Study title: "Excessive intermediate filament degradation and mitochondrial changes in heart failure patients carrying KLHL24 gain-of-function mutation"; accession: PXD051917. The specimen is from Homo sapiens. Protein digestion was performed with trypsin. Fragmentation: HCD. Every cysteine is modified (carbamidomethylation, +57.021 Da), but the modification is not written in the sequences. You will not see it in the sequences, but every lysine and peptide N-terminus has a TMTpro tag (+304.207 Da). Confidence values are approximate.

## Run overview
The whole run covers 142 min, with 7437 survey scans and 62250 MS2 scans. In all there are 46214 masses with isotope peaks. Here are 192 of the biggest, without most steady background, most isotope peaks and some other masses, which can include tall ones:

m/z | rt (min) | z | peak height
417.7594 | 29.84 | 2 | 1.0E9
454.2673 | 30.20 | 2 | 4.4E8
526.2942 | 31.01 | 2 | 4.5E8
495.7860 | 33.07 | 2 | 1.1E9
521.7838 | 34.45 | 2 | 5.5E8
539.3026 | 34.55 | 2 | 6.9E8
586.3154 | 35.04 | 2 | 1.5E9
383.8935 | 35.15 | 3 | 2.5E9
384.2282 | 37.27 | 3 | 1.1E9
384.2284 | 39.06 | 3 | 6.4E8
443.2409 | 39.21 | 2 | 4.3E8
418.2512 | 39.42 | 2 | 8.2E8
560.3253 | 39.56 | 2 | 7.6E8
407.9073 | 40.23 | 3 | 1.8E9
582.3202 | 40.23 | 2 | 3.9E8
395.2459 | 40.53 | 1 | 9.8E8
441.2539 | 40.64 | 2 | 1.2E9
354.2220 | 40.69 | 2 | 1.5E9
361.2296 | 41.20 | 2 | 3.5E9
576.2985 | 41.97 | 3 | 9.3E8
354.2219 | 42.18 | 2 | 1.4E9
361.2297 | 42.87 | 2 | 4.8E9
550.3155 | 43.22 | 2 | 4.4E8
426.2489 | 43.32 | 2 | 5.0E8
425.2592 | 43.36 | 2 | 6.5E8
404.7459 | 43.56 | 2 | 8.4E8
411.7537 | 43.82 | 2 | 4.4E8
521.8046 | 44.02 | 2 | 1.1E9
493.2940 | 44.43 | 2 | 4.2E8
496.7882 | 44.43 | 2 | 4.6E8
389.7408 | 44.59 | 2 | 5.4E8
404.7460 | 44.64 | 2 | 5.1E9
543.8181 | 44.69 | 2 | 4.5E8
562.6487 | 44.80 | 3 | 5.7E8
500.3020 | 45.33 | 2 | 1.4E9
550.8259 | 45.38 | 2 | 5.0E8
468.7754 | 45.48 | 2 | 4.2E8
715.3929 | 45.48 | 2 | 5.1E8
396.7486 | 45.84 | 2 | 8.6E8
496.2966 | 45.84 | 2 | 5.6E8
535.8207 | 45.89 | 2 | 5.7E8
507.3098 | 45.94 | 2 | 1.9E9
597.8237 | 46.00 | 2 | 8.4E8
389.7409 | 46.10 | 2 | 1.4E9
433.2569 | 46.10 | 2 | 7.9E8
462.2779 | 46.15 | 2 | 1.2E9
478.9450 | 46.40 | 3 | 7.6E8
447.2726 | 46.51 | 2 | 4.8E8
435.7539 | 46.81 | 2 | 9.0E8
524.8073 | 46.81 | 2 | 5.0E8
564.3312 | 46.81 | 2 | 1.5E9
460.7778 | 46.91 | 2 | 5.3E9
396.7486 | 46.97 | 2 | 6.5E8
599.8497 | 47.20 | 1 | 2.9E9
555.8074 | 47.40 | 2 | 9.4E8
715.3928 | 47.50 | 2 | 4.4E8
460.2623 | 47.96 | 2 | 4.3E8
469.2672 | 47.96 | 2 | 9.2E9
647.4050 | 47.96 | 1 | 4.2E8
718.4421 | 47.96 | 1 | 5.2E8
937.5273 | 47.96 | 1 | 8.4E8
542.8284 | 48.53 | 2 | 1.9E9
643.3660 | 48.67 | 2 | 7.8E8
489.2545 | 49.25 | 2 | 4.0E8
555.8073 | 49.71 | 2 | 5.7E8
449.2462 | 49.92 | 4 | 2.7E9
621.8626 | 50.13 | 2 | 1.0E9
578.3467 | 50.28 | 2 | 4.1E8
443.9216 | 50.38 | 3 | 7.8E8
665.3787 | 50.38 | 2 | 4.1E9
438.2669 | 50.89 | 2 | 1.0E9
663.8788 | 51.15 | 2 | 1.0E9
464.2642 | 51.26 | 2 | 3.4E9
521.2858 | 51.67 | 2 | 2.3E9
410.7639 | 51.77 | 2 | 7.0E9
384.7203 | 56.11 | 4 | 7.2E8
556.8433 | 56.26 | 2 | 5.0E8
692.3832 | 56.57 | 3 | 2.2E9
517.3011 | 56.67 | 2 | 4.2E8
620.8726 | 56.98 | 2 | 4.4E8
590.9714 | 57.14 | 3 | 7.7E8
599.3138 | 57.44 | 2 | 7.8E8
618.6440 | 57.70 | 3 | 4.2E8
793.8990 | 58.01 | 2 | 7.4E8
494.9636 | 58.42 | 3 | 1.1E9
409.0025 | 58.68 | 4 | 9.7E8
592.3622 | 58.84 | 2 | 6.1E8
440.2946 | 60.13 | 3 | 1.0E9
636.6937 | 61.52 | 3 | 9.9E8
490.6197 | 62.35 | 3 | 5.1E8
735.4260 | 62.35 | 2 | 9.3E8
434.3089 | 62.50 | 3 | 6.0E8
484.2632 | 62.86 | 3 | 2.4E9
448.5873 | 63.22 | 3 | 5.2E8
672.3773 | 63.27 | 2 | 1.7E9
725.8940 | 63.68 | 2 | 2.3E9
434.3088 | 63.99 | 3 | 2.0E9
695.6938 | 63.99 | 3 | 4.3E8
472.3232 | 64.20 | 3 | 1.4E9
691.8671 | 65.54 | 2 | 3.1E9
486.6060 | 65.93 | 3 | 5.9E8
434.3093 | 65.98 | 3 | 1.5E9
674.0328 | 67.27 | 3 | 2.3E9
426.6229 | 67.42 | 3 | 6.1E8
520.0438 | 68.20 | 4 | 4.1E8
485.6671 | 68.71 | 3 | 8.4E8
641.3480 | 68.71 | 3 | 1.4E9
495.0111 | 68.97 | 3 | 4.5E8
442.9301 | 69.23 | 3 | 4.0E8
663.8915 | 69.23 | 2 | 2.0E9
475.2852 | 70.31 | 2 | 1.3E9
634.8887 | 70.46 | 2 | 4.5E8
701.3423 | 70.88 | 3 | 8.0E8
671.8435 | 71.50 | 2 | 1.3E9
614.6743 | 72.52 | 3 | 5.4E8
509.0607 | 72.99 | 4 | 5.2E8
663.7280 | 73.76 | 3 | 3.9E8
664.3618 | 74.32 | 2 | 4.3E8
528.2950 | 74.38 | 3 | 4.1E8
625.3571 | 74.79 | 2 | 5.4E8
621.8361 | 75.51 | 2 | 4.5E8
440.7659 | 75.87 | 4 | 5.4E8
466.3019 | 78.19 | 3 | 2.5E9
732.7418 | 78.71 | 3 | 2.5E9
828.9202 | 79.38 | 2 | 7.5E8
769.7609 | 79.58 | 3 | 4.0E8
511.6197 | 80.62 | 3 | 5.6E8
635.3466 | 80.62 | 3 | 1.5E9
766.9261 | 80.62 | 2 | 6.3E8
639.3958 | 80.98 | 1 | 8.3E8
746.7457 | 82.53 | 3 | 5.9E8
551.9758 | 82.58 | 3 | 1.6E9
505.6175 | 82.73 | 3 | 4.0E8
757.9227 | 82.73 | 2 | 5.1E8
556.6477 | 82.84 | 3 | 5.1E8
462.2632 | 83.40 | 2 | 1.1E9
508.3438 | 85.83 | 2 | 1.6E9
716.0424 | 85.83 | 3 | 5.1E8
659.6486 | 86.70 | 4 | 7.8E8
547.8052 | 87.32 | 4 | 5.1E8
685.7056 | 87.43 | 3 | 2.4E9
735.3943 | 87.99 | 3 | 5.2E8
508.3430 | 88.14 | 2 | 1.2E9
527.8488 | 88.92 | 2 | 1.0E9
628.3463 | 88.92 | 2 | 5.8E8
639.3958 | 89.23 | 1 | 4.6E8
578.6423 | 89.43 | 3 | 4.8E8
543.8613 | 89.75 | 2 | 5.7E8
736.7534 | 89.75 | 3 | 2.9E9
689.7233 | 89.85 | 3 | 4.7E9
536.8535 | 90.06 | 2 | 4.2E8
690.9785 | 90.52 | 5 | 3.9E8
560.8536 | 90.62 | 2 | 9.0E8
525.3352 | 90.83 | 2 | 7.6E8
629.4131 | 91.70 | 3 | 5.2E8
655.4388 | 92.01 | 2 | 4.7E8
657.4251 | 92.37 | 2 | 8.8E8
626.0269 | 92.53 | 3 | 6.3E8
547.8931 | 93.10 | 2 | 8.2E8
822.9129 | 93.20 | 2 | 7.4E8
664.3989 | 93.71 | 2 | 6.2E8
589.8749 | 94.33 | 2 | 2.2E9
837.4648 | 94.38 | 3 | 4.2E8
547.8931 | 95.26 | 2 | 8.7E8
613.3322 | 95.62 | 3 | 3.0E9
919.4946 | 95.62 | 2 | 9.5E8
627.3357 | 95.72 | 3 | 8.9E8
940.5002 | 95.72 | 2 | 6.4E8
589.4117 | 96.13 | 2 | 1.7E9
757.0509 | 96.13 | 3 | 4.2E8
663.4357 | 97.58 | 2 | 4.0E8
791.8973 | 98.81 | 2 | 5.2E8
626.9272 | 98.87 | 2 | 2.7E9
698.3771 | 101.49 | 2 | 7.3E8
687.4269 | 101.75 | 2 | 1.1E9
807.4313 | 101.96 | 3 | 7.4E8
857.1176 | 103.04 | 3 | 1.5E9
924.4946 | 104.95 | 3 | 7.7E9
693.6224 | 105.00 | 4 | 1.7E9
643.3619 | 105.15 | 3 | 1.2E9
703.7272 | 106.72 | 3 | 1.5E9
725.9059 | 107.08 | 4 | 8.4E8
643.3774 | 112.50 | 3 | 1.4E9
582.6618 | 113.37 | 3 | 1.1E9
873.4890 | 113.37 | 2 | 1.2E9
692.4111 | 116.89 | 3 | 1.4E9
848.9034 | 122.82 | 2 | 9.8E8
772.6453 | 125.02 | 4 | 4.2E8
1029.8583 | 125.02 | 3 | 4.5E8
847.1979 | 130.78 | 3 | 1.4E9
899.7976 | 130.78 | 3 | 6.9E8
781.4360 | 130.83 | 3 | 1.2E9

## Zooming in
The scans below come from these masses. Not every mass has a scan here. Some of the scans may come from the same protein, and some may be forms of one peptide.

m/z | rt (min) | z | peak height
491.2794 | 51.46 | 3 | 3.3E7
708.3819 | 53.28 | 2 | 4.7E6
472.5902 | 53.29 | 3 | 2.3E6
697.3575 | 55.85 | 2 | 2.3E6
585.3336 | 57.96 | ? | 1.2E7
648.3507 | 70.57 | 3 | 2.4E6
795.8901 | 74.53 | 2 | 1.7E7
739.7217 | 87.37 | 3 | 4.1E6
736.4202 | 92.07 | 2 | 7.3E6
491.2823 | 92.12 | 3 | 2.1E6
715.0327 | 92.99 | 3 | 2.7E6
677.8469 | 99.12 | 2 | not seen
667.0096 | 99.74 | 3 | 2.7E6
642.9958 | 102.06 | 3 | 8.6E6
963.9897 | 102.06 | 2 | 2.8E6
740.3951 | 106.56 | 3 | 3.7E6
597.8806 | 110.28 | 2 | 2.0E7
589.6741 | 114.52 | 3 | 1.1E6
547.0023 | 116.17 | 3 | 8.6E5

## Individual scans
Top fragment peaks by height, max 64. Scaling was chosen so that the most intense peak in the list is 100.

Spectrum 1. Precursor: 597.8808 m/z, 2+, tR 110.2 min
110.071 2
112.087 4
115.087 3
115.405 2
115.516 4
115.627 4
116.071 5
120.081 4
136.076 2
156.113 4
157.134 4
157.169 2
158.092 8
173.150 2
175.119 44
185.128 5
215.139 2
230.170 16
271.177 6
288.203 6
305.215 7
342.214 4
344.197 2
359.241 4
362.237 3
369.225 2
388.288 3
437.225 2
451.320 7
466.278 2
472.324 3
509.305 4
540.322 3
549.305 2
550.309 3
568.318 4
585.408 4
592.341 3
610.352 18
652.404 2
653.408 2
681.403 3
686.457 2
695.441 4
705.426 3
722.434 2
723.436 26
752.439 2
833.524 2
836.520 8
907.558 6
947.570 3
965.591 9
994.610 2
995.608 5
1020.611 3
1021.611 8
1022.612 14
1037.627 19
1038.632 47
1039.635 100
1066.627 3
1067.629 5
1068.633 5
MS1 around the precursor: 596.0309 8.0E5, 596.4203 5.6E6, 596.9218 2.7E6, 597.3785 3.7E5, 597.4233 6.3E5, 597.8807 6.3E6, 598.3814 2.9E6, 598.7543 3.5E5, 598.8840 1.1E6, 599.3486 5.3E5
Proposed peptide: GFTLIALR (confidence 99%)
Source protein: Spondin-1 (SPON1, Q9HCB6)
Marked peaks: 175.119 is y1 | 723.436 is b4 | 610.352 is b3 | 836.520 is b5 | 158.092 is y1-NH3 | 305.215 is tag ion | 288.203 is y2 | 907.558 is b6 | 271.177 is y2-NH3 | 509.305 is b2 | 359.241 is y3 | 342.214 is y3-NH3 | 112.087 is immonium R-NH3 | 120.081 is immonium F | 585.408 is y5 | 695.441 is a4 | 592.341 is b3-H2O | 705.426 is b4-H2O | 362.237 is b1 | 472.324 is y4 | 686.457 is y6 | 833.524 is y7

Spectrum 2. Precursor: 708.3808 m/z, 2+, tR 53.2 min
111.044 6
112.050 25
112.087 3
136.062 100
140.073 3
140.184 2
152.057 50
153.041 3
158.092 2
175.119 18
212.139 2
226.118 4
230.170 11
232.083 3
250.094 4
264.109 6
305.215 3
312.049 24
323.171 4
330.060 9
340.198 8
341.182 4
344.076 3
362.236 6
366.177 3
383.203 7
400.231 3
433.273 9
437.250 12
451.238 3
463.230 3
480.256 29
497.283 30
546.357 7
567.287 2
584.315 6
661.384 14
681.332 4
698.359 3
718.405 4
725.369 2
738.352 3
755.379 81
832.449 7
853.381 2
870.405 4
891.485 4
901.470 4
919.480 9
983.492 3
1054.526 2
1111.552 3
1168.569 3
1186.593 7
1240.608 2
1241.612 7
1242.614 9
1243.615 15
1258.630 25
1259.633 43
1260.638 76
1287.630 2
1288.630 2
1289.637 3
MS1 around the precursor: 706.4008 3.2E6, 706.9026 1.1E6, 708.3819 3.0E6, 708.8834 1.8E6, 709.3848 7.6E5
Proposed peptide: GALDGNSPPQR (confidence 99%)
Source protein: Hephaestin (HEPH, Q9BQS7)
Marked peaks: 755.379 is y7 | 497.283 is y4 | 480.256 is y4-NH3 | 175.119 is y1 | 661.384 is b4 | 919.480 is b7 | 433.273 is b2 | 546.357 is b3 | 832.449 is b6 | 383.203 is y3-NH3 | 584.315 is y5 | 362.236 is b1 | 891.485 is a7 | 323.171 is PPQ internal | 870.405 is y8 | 718.405 is b5 | 901.470 is b7-H2O | 681.332 is y6-NH3 | 698.359 is y6 | 112.087 is immonium R-NH3 | 305.215 is tag ion | 983.492 is y9 | 400.231 is y3 | 738.352 is y7-NH3 | 567.287 is y5-NH3 | 1054.526 is y10 | 853.381 is y8-NH3 | 158.092 is y1-NH3

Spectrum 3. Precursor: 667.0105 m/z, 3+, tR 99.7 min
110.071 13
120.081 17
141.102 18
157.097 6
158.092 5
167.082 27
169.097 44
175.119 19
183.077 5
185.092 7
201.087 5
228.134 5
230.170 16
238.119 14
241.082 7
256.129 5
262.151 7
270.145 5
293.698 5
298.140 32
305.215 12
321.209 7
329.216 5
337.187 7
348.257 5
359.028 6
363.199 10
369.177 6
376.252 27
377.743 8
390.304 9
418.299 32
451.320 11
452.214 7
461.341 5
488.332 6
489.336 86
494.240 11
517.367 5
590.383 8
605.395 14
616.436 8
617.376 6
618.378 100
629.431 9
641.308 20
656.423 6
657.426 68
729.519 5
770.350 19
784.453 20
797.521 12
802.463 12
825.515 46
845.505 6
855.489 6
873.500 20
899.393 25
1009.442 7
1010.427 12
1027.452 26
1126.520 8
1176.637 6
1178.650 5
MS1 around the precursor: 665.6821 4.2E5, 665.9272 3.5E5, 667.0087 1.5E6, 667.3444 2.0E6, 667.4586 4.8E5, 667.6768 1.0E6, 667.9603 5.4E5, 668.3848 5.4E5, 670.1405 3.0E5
Proposed peptide: ALEPSAVQEEFMTSR (confidence 99%)
Source protein: DNA polymerase subunit gamma-1 (POLG, P54098)
Marked peaks: 618.378 is b3 | 489.336 is b2 | 376.252 is b1 | 167.082 is PS-H2O internal | 1027.452 is y8 | 899.393 is y7 | 784.453 is b5-H2O | 641.308 is y5 | 873.500 is b6 | 770.350 is y6 | 175.119 is y1 | 120.081 is immonium F | 238.119 is PSA-H2O internal | 305.215 is tag ion | 1010.427 is y8-NH3 | 802.463 is b5 | 494.240 is y4 | 363.199 is y3 | 1126.520 is y9 | 590.383 is a3 | 185.092 is PS internal | 262.151 is y2 | 1009.442 is y8-H2O | 845.505 is a6 | 855.489 is b6-H2O | 157.097 is PS-CO internal | 348.257 is a1 | 256.129 is PSA internal | 158.092 is y1-NH3 | 461.341 is a2 | 228.134 is VQ internal

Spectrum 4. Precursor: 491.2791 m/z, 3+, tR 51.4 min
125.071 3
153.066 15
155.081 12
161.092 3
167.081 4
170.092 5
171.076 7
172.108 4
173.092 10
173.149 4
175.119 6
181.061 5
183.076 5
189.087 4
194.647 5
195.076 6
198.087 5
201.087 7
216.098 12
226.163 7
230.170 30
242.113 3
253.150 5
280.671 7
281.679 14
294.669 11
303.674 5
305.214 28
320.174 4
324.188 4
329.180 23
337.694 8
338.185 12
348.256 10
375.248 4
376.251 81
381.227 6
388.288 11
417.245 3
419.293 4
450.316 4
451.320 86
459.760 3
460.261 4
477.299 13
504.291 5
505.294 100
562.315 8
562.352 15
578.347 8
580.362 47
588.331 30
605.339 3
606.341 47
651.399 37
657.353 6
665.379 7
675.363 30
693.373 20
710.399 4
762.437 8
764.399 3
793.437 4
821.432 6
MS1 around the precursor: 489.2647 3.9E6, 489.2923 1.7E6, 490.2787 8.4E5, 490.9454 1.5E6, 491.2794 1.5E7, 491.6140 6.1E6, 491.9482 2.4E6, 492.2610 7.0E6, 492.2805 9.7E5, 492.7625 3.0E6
Proposed peptide: AETSQAEK (confidence 99%)
Source protein: Spondin-1 (SPON1, Q9HCB6)
Marked peaks: 505.294 is b2 | 451.320 is y1 | 376.251 is b1 | 606.341 is b3 | 580.362 is y2 | 651.399 is y3 | 588.331 is b3-H2O | 675.363 is b4-H2O | 305.214 is tag ion | 693.373 is b4 | 562.352 is y2-H2O | 281.679 is y2-H2O++ | 477.299 is a2 | 216.098 is SQ internal | 348.256 is a1 | 173.092 is AE-CO internal | 578.347 is a3 | 762.437 is y4-NH3 | 665.379 is a4 | 171.076 is TS-H2O internal | 201.087 is AE internal | 226.163 is y1++ | 821.432 is b5 | 381.227 is y4-H2O++ | 183.076 is AE-H2O internal | 198.087 is SQ-H2O internal | 793.437 is a5 | 189.087 is TS internal | 161.092 is TS-CO internal

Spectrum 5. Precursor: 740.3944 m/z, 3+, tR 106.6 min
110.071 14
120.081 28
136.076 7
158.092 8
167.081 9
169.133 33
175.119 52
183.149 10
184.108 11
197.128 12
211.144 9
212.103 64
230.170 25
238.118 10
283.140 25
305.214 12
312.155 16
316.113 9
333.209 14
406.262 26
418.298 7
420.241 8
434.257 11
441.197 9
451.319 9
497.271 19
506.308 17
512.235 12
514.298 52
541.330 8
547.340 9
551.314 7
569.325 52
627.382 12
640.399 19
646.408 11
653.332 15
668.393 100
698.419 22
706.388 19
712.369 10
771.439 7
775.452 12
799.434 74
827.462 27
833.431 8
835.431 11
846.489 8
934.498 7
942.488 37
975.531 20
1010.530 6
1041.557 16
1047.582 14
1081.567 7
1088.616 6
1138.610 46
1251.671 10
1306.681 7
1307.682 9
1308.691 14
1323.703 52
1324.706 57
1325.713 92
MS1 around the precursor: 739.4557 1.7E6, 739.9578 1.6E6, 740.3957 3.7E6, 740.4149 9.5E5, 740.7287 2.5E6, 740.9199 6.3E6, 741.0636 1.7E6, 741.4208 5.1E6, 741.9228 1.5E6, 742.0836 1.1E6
Proposed peptide: TYVMPNAPVDEAIPLER (confidence 99%)
Source protein: Endonuclease G, mitochondrial (ENDOG, Q14249)
Marked peaks: 668.393 is b3 | 799.434 is b4 | 212.103 is PN internal | 175.119 is y1 | 569.325 is b2 | 514.298 is y4 | 1138.610 is y10 | 942.488 is y8 | 169.133 is PV-CO internal | 827.462 is y7 | 406.262 is b1 | 283.140 is PNA internal | 698.419 is y6 | 497.271 is y4-NH3 | 640.399 is a3 | 312.155 is PVD internal | 1041.557 is y9 | 512.235 is PVDEA internal | 627.382 is y5 | 305.214 is tag ion | 197.128 is PV internal | 184.108 is PN-CO internal | 183.149 is IP-CO internal | 316.113 is DEA internal | 441.197 is PVDE internal | 211.144 is IP internal | 541.330 is a2 | 158.092 is y1-NH3 | 771.439 is a4 | 136.076 is immonium Y | 551.314 is b2-H2O | 1081.567 is b7 | 1010.530 is b6
Further peaks fit a co-eluting peptide: ELVEAELFAR, charge 2, m/z 740.92; its peaks: 506.308 is y4 | 547.340 is b2 | 646.408 is b3 | 706.388 is y6 | 775.452 is b4 | 835.431 is y7 | 846.489 is b5 | 934.498 is y8 | 975.531 is b6 | 1047.582 is y9 | 1088.616 is b7

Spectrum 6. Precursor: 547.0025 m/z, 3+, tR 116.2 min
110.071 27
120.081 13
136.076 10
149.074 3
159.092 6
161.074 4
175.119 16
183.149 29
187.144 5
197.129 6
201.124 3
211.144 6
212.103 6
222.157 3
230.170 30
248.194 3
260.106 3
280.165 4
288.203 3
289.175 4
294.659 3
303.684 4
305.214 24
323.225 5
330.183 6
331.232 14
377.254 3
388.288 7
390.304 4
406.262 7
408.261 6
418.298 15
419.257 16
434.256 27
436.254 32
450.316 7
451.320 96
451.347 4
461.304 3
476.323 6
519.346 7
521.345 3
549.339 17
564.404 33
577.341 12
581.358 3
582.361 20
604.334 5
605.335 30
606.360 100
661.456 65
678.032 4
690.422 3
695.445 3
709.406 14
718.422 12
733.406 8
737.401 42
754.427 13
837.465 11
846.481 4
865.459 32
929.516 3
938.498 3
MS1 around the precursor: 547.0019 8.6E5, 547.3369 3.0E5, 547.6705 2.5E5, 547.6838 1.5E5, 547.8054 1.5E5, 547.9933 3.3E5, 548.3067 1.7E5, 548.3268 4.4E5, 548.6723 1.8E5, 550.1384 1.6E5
Proposed peptide: MLGMQIPIK (confidence 99%)
Source protein: Hephaestin (HEPH, Q9BQS7)
Marked peaks: 606.360 is b3 | 451.320 is y1 | 661.456 is y3 | 737.401 is b4 | 564.404 is y2 | 865.459 is b5 | 436.254 is b1 | 183.149 is IP-CO internal | 305.214 is tag ion | 549.339 is b2 | 331.232 is y3++ | 709.406 is a4 | 837.465 is a5 | 211.144 is IP internal | 408.261 is a1 | 260.106 is MQ internal | 521.345 is a2

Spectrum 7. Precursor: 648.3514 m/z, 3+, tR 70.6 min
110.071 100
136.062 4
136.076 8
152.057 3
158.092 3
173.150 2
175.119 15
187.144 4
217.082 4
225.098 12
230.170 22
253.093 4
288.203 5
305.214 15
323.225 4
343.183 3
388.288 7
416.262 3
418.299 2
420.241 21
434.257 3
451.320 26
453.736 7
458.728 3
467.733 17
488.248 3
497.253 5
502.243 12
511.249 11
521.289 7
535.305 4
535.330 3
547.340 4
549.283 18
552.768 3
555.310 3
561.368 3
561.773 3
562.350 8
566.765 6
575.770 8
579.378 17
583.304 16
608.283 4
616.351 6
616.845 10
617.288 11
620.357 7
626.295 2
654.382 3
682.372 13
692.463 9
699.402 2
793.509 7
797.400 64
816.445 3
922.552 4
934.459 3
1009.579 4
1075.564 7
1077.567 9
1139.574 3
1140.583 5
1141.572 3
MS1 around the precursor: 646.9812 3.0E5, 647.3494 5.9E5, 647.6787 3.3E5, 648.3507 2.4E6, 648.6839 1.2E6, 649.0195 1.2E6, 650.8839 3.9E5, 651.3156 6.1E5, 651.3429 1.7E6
Proposed peptide: DYVDHSETLQK (confidence 99%)
Source protein: Transcription termination factor 3, mitochondrial (MTERF3, Q96E29)
Marked peaks: 110.071 is immonium H | 797.400 is b4 | 451.320 is y1 | 420.241 is b1 | 579.378 is y2 | 467.733 is b5++ | 583.304 is b2 | 305.214 is tag ion | 682.372 is b3 | 502.243 is b6-H2O++ | 225.098 is HS internal | 511.249 is b6++ | 617.288 is b8-H2O++ | 692.463 is y3 | 575.770 is b7++ | 562.350 is y2-NH3 | 136.076 is immonium Y | 793.509 is y4 | 566.765 is b7-H2O++ | 922.552 is y5 | 253.093 is DH internal | 1009.579 is y6 | 217.082 is SE internal | 555.310 is a2 | 934.459 is b5 | 458.728 is b5-H2O++ | 654.382 is a3 | 561.368 is y2-H2O | 626.295 is b8++

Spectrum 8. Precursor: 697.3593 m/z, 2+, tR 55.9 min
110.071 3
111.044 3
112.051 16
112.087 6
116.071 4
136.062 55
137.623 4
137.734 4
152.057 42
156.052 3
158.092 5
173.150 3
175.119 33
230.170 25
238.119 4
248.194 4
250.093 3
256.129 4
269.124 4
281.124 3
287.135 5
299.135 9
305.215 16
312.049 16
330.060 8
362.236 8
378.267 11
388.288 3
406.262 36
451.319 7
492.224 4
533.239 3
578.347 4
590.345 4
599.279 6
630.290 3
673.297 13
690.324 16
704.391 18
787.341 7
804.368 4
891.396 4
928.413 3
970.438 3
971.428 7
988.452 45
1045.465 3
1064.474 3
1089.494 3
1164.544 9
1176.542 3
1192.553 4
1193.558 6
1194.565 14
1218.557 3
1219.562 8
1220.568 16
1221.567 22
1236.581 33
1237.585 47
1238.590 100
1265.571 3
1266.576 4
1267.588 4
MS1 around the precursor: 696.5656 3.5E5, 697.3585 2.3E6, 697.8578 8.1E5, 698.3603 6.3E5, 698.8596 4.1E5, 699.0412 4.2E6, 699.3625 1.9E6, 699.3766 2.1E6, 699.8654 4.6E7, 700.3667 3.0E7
Proposed peptide: TPSNPTGMER (confidence 99%)
Source protein: DNA polymerase subunit gamma-1 (POLG, P54098)
Marked peaks: 988.452 is y9 | 406.262 is b1 | 175.119 is y1 | 704.391 is b4 | 690.324 is y6 | 305.215 is tag ion | 673.297 is y6-NH3 | 378.267 is a1 | 299.135 is PSN internal | 787.341 is y7-NH3 | 971.428 is y9-NH3 | 112.087 is immonium R-NH3 | 287.135 is y2-NH3 | 158.092 is y1-NH3 | 492.224 is y4 | 238.119 is PTG-H2O internal | 804.368 is y7 | 256.129 is PTG internal | 590.345 is b3 | 891.396 is y8 | 281.124 is PSN-H2O internal | 970.438 is y9-H2O

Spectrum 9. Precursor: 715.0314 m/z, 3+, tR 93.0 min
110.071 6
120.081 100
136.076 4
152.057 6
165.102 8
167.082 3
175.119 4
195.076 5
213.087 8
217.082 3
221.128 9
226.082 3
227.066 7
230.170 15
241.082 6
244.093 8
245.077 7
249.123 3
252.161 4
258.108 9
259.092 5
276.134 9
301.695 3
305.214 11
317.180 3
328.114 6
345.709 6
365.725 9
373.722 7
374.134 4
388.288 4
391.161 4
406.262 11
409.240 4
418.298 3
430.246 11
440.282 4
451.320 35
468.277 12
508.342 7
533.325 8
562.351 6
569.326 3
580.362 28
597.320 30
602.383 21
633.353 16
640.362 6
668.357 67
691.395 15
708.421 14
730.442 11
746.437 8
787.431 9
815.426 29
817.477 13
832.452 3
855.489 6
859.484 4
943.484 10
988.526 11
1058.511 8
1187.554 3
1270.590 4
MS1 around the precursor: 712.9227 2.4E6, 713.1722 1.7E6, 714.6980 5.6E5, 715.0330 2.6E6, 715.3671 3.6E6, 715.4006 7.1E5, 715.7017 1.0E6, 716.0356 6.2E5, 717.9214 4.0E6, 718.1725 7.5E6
Proposed peptide: YEAFQDETFQEK (confidence 99%)
Source protein: Hephaestin (HEPH, Q9BQS7)
Marked peaks: 120.081 is immonium F | 668.357 is b3 | 451.320 is y1 | 597.320 is b2 | 815.426 is b4 | 580.362 is y2 | 691.395 is y3-NH3 | 708.421 is y3 | 468.277 is b1 | 305.214 is tag ion | 943.484 is b5 | 221.128 is TF-CO internal | 276.134 is FQ internal | 258.108 is QE internal | 787.431 is a4 | 244.093 is QD internal | 1058.511 is b6 | 227.066 is DE-H2O internal | 245.077 is DE internal | 855.489 is y4 | 345.709 is y3-H2O++ | 640.362 is a3 | 562.351 is y2-H2O | 136.076 is immonium Y | 440.282 is a1 | 391.161 is FQD internal | 1270.590 is b8-H2O | 217.082 is DE-CO internal | 1187.554 is b7 | 249.123 is TF internal | 569.326 is a2

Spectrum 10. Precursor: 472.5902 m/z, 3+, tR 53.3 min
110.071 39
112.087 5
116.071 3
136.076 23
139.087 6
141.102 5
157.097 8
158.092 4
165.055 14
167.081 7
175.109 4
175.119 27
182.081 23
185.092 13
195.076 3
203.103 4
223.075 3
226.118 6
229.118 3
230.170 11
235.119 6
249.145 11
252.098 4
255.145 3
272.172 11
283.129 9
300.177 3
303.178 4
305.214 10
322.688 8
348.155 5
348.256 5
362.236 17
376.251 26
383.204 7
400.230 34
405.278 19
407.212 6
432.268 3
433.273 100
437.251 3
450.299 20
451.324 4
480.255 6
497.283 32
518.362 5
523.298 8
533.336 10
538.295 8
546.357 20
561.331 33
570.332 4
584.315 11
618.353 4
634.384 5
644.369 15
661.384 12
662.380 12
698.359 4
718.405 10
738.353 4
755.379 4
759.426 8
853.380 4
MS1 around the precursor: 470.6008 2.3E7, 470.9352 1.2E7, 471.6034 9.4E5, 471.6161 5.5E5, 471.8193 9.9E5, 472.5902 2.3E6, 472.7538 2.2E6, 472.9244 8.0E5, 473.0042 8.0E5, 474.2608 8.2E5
The same neutral mass as scan 2, at another charge and at about the same time. Recurring here: that scan's b4, b5, y1, y3, y4, y5, y6 and y7.
Proposed peptide: GALDGNSPPQR (confidence 99%)
Source protein: Hephaestin (HEPH, Q9BQS7)
Marked peaks: 433.273 is b2 | 400.230 is y3 | 497.283 is y4 | 175.119 is y1 | 546.357 is b3 | 405.278 is a2 | 362.236 is b1 | 185.092 is SP internal | 661.384 is b4 | 584.315 is y5 | 249.145 is y4++ | 305.214 is tag ion | 718.405 is b5 | 157.097 is SP-CO internal | 167.081 is SP-H2O internal | 383.204 is y3-NH3 | 226.118 is PQ internal | 480.255 is y4-NH3 | 112.087 is immonium R-NH3 | 518.362 is a3 | 755.379 is y7 | 158.092 is y1-NH3 | 853.380 is y8-NH3 | 738.353 is y7-NH3 | 698.359 is y6 | 303.178 is y2 | 229.118 is LD internal

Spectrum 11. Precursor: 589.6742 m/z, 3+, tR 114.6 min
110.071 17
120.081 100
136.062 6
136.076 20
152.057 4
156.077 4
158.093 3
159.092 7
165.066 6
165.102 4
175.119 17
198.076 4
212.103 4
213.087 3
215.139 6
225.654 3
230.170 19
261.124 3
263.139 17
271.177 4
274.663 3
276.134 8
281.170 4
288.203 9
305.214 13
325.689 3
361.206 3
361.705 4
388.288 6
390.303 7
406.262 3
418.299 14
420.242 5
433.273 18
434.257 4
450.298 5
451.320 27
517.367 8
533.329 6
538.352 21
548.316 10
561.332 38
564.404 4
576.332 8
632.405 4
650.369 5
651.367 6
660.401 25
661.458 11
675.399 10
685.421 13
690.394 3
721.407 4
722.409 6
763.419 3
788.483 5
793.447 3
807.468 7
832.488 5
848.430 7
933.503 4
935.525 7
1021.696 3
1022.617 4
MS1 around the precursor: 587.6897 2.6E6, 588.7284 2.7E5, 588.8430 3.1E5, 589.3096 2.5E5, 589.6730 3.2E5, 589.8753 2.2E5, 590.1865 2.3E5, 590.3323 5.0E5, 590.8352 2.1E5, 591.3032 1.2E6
Proposed peptide: QQVFQFFSK (confidence 99%)
Source protein: FHF complex subunit HOOK-interacting protein 2B (FHIP2B, Q86V87)
Marked peaks: 120.081 is immonium F | 561.332 is b2 | 451.320 is y1 | 660.401 is b3 | 538.352 is y2 | 433.273 is b1 | 305.214 is tag ion | 685.421 is y3 | 276.134 is FQ internal | 807.468 is b4 | 935.525 is b5 | 832.488 is y4 | 632.405 is a3

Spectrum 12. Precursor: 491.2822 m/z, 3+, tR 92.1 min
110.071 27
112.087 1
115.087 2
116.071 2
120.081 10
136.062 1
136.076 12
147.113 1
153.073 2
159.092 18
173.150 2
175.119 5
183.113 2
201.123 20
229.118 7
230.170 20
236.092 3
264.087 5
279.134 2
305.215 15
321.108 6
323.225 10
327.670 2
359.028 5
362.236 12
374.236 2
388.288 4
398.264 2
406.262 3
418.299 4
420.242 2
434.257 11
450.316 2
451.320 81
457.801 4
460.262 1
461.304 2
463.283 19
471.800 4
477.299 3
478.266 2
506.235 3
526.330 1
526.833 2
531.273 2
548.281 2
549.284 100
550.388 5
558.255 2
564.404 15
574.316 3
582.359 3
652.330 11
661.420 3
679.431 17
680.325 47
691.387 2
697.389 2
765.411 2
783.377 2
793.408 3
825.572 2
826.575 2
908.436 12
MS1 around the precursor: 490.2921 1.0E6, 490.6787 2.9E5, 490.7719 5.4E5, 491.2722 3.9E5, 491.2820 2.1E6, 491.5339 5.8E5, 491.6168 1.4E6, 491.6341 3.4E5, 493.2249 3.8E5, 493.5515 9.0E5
Proposed peptide: EDMIDIK (confidence 98%)
Source protein: Ras-related protein Rab-6A (RAB6A, P20340)
Marked peaks: 549.284 is b2 | 451.320 is y1 | 680.325 is b3 | 201.123 is ID-CO internal | 679.431 is y3 | 305.215 is tag ion | 564.404 is y2 | 908.436 is b5 | 434.257 is b1 | 652.330 is a3 | 229.118 is ID internal | 406.262 is a1 | 661.420 is y3-H2O | 793.408 is b4 | 765.411 is a4 | 531.273 is b2-H2O

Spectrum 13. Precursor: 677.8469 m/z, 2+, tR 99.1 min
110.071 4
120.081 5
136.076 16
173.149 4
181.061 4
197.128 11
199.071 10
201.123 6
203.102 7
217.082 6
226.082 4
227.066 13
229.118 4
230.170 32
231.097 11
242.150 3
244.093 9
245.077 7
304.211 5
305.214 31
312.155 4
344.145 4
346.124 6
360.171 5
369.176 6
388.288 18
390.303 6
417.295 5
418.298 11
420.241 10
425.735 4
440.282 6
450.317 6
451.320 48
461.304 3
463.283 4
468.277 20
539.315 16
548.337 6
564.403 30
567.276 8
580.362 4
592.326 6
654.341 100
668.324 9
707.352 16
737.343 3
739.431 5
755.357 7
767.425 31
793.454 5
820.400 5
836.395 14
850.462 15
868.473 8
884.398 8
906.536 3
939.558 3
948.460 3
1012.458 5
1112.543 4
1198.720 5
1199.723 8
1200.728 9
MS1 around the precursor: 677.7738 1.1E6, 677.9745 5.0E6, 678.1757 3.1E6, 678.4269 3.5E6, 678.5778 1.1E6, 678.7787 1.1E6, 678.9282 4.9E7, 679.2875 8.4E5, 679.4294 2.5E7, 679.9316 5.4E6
Proposed peptide: no peptide assigned

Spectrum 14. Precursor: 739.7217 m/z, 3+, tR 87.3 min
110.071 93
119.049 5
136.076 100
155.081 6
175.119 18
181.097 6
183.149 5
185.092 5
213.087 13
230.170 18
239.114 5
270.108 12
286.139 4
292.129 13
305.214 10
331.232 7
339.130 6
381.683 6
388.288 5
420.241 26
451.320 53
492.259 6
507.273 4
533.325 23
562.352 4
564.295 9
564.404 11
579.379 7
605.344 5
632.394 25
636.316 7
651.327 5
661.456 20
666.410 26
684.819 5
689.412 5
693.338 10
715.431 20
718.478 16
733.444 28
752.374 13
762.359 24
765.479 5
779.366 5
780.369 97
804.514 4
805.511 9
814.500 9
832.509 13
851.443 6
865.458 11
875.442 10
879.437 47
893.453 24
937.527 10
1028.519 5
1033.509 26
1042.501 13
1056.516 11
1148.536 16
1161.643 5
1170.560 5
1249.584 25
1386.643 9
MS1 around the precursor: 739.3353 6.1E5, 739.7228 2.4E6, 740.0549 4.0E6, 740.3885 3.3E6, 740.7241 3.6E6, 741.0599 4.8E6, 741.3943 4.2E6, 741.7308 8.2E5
Proposed peptide: DSEGSLYPDGSSGPLK (confidence 99%)
Source protein: Hephaestin (HEPH, Q9BQS7)
Marked peaks: 136.076 is immonium Y | 780.369 is b5 | 451.320 is y1 | 420.241 is b1 | 893.453 is b6 | 762.359 is b5-H2O | 661.456 is y3 | 718.478 is y4 | 752.374 is a5 | 213.087 is PD internal | 270.108 is PDG internal | 564.404 is y2 | 865.458 is a6 | 1056.516 is b7 | 305.214 is tag ion | 875.442 is b6-H2O | 693.338 is b4 | 805.511 is y5 | 636.316 is b3 | 331.232 is y3++ | 155.081 is GP internal | 185.092 is PD-CO internal | 1161.643 is y9 | 1028.519 is a7 | 507.273 is b2

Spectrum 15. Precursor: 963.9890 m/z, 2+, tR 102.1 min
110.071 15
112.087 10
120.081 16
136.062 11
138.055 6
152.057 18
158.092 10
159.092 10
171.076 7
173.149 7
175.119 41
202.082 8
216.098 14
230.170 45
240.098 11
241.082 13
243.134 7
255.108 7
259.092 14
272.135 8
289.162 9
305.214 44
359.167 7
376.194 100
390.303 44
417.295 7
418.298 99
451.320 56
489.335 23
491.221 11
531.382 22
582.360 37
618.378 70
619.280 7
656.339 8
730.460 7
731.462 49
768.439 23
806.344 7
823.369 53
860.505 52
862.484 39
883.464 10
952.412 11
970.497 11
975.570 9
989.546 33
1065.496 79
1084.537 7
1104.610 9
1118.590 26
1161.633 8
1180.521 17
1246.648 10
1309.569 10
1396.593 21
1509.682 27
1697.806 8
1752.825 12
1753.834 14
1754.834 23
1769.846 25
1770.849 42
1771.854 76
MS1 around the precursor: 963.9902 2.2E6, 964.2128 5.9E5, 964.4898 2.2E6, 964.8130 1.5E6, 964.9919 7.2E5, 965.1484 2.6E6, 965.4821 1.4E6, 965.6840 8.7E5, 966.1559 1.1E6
Proposed peptide: LLSEDIEGFQDSNR (confidence 99%)
Source protein: Hephaestin (HEPH, Q9BQS7)
Marked peaks: 376.194 is y3 | 418.298 is b1 | 1065.496 is y9 | 823.369 is y7 | 390.303 is a1 | 305.214 is tag ion | 175.119 is y1 | 862.484 is b5 | 1509.682 is y13 | 531.382 is b2 | 1396.593 is y12 | 1180.521 is y10 | 120.081 is immonium F | 952.412 is y8 | 491.221 is y4 | 112.087 is immonium R-NH3 | 158.092 is y1-NH3 | 1309.569 is y11 | 975.570 is b6 | 1104.610 is b7 | 289.162 is y2 | 272.135 is y2-NH3 | 202.082 is SN internal | 1161.633 is b8 | 359.167 is y3-NH3 | 806.344 is y7-NH3 | 243.134 is IE internal | 619.280 is y5

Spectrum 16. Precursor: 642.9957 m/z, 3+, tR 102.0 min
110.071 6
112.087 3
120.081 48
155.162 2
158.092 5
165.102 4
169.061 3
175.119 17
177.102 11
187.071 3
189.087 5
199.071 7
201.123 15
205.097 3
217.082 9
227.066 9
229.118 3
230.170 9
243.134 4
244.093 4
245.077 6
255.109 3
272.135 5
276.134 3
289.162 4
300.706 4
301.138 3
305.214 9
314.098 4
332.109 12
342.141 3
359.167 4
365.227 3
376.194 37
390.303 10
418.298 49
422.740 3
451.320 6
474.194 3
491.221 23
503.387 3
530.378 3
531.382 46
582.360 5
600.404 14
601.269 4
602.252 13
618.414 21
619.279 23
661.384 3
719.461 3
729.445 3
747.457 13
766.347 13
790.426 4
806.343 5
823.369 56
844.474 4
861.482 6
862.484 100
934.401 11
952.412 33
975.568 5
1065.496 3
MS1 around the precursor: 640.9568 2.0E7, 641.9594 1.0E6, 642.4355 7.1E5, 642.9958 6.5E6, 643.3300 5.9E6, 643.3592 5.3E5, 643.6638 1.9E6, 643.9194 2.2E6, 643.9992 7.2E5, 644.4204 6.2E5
The same neutral mass as scan 15, at another charge and at about the same time. The peaks in common include scan 15's y1, y2, y3, y4, y5, y7, y8 and y9.
Proposed peptide: LLSEDIEGFQDSNR (confidence 99%)
Source protein: Hephaestin (HEPH, Q9BQS7)
Marked peaks: 862.484 is b5 | 823.369 is y7 | 418.298 is b1 | 120.081 is immonium F | 531.382 is b2 | 376.194 is y3 | 952.412 is y8 | 619.279 is y5 | 491.221 is y4 | 618.414 is b3 | 175.119 is y1 | 201.123 is LS internal | 600.404 is b3-H2O | 747.457 is b4 | 766.347 is y6 | 602.252 is y5-NH3 | 332.109 is SED internal | 177.102 is GF-CO internal | 934.401 is y8-H2O | 390.303 is a1 | 217.082 is SE internal | 305.214 is tag ion | 227.066 is ED-H2O internal | 199.071 is SE-H2O internal | 245.077 is ED internal | 272.135 is y2-NH3 | 975.568 is b6 | 806.343 is y7-NH3 | 189.087 is SE-CO internal | 158.092 is y1-NH3 | 244.093 is QD internal | 844.474 is b5-H2O | 314.098 is SED-H2O internal | 289.162 is y2 | 359.167 is y3-NH3 | 243.134 is IE internal | 601.269 is y5-H2O | 474.194 is y4-NH3 | 112.087 is immonium R-NH3 | 503.387 is a2 | 1065.496 is y9 | 276.134 is FQ internal | 205.097 is GF internal | 301.138 is y5-H2O++ | 729.445 is b4-H2O | 187.071 is EG internal | 719.461 is a4 | 169.061 is EG-H2O internal | 229.118 is DI internal

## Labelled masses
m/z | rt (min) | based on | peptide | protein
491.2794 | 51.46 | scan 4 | AETSQAEK | SPON1
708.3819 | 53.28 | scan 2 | GALDGNSPPQR | HEPH
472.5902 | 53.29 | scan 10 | GALDGNSPPQR | HEPH
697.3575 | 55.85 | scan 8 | TPSNPTGMER | POLG
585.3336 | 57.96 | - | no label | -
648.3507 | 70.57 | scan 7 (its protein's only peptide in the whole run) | DYVDHSETLQK | MTERF3 (rests on one peptide)
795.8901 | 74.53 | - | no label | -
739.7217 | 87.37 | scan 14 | DSEGSLYPDGSSGPLK | HEPH
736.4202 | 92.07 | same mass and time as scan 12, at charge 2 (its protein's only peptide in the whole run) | EDMIDIK | RAB6A (rests on one peptide)
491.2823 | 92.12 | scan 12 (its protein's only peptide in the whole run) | EDMIDIK | RAB6A (rests on one peptide)
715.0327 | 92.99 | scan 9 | YEAFQDETFQEK | HEPH
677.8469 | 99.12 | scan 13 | no label | -
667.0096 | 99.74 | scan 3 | ALEPSAVQEEFMTSR | POLG
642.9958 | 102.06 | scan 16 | LLSEDIEGFQDSNR | HEPH
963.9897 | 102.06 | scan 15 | LLSEDIEGFQDSNR | HEPH
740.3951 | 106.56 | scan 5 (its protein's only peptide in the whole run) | TYVMPNAPVDEAIPLER | ENDOG (rests on one peptide)
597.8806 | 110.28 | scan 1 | GFTLIALR | SPON1
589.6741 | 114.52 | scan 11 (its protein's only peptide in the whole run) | QQVFQFFSK | FHIP2B (rests on one peptide)
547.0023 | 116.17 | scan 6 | MLGMQIPIK | HEPH

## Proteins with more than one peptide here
- Scans 1 and 4: 2 peptides of Spondin-1 (SPON1, Q9HCB6). These scans cover residues 92-99 and 597-604 of its 807 residues.
- Scans 2, 6, 9, 10, 14, 15 and 16: 5 peptides of Hephaestin (HEPH, Q9BQS7). These scans cover residues 135-150, 209-219, 433-444, 606-619 and 1095-1103 of its 1158 residues.
- Scans 3 and 8: 2 peptides of DNA polymerase subunit gamma-1 (POLG, P54098). These scans cover residues 1082-1096 and 1199-1208 of its 1239 residues.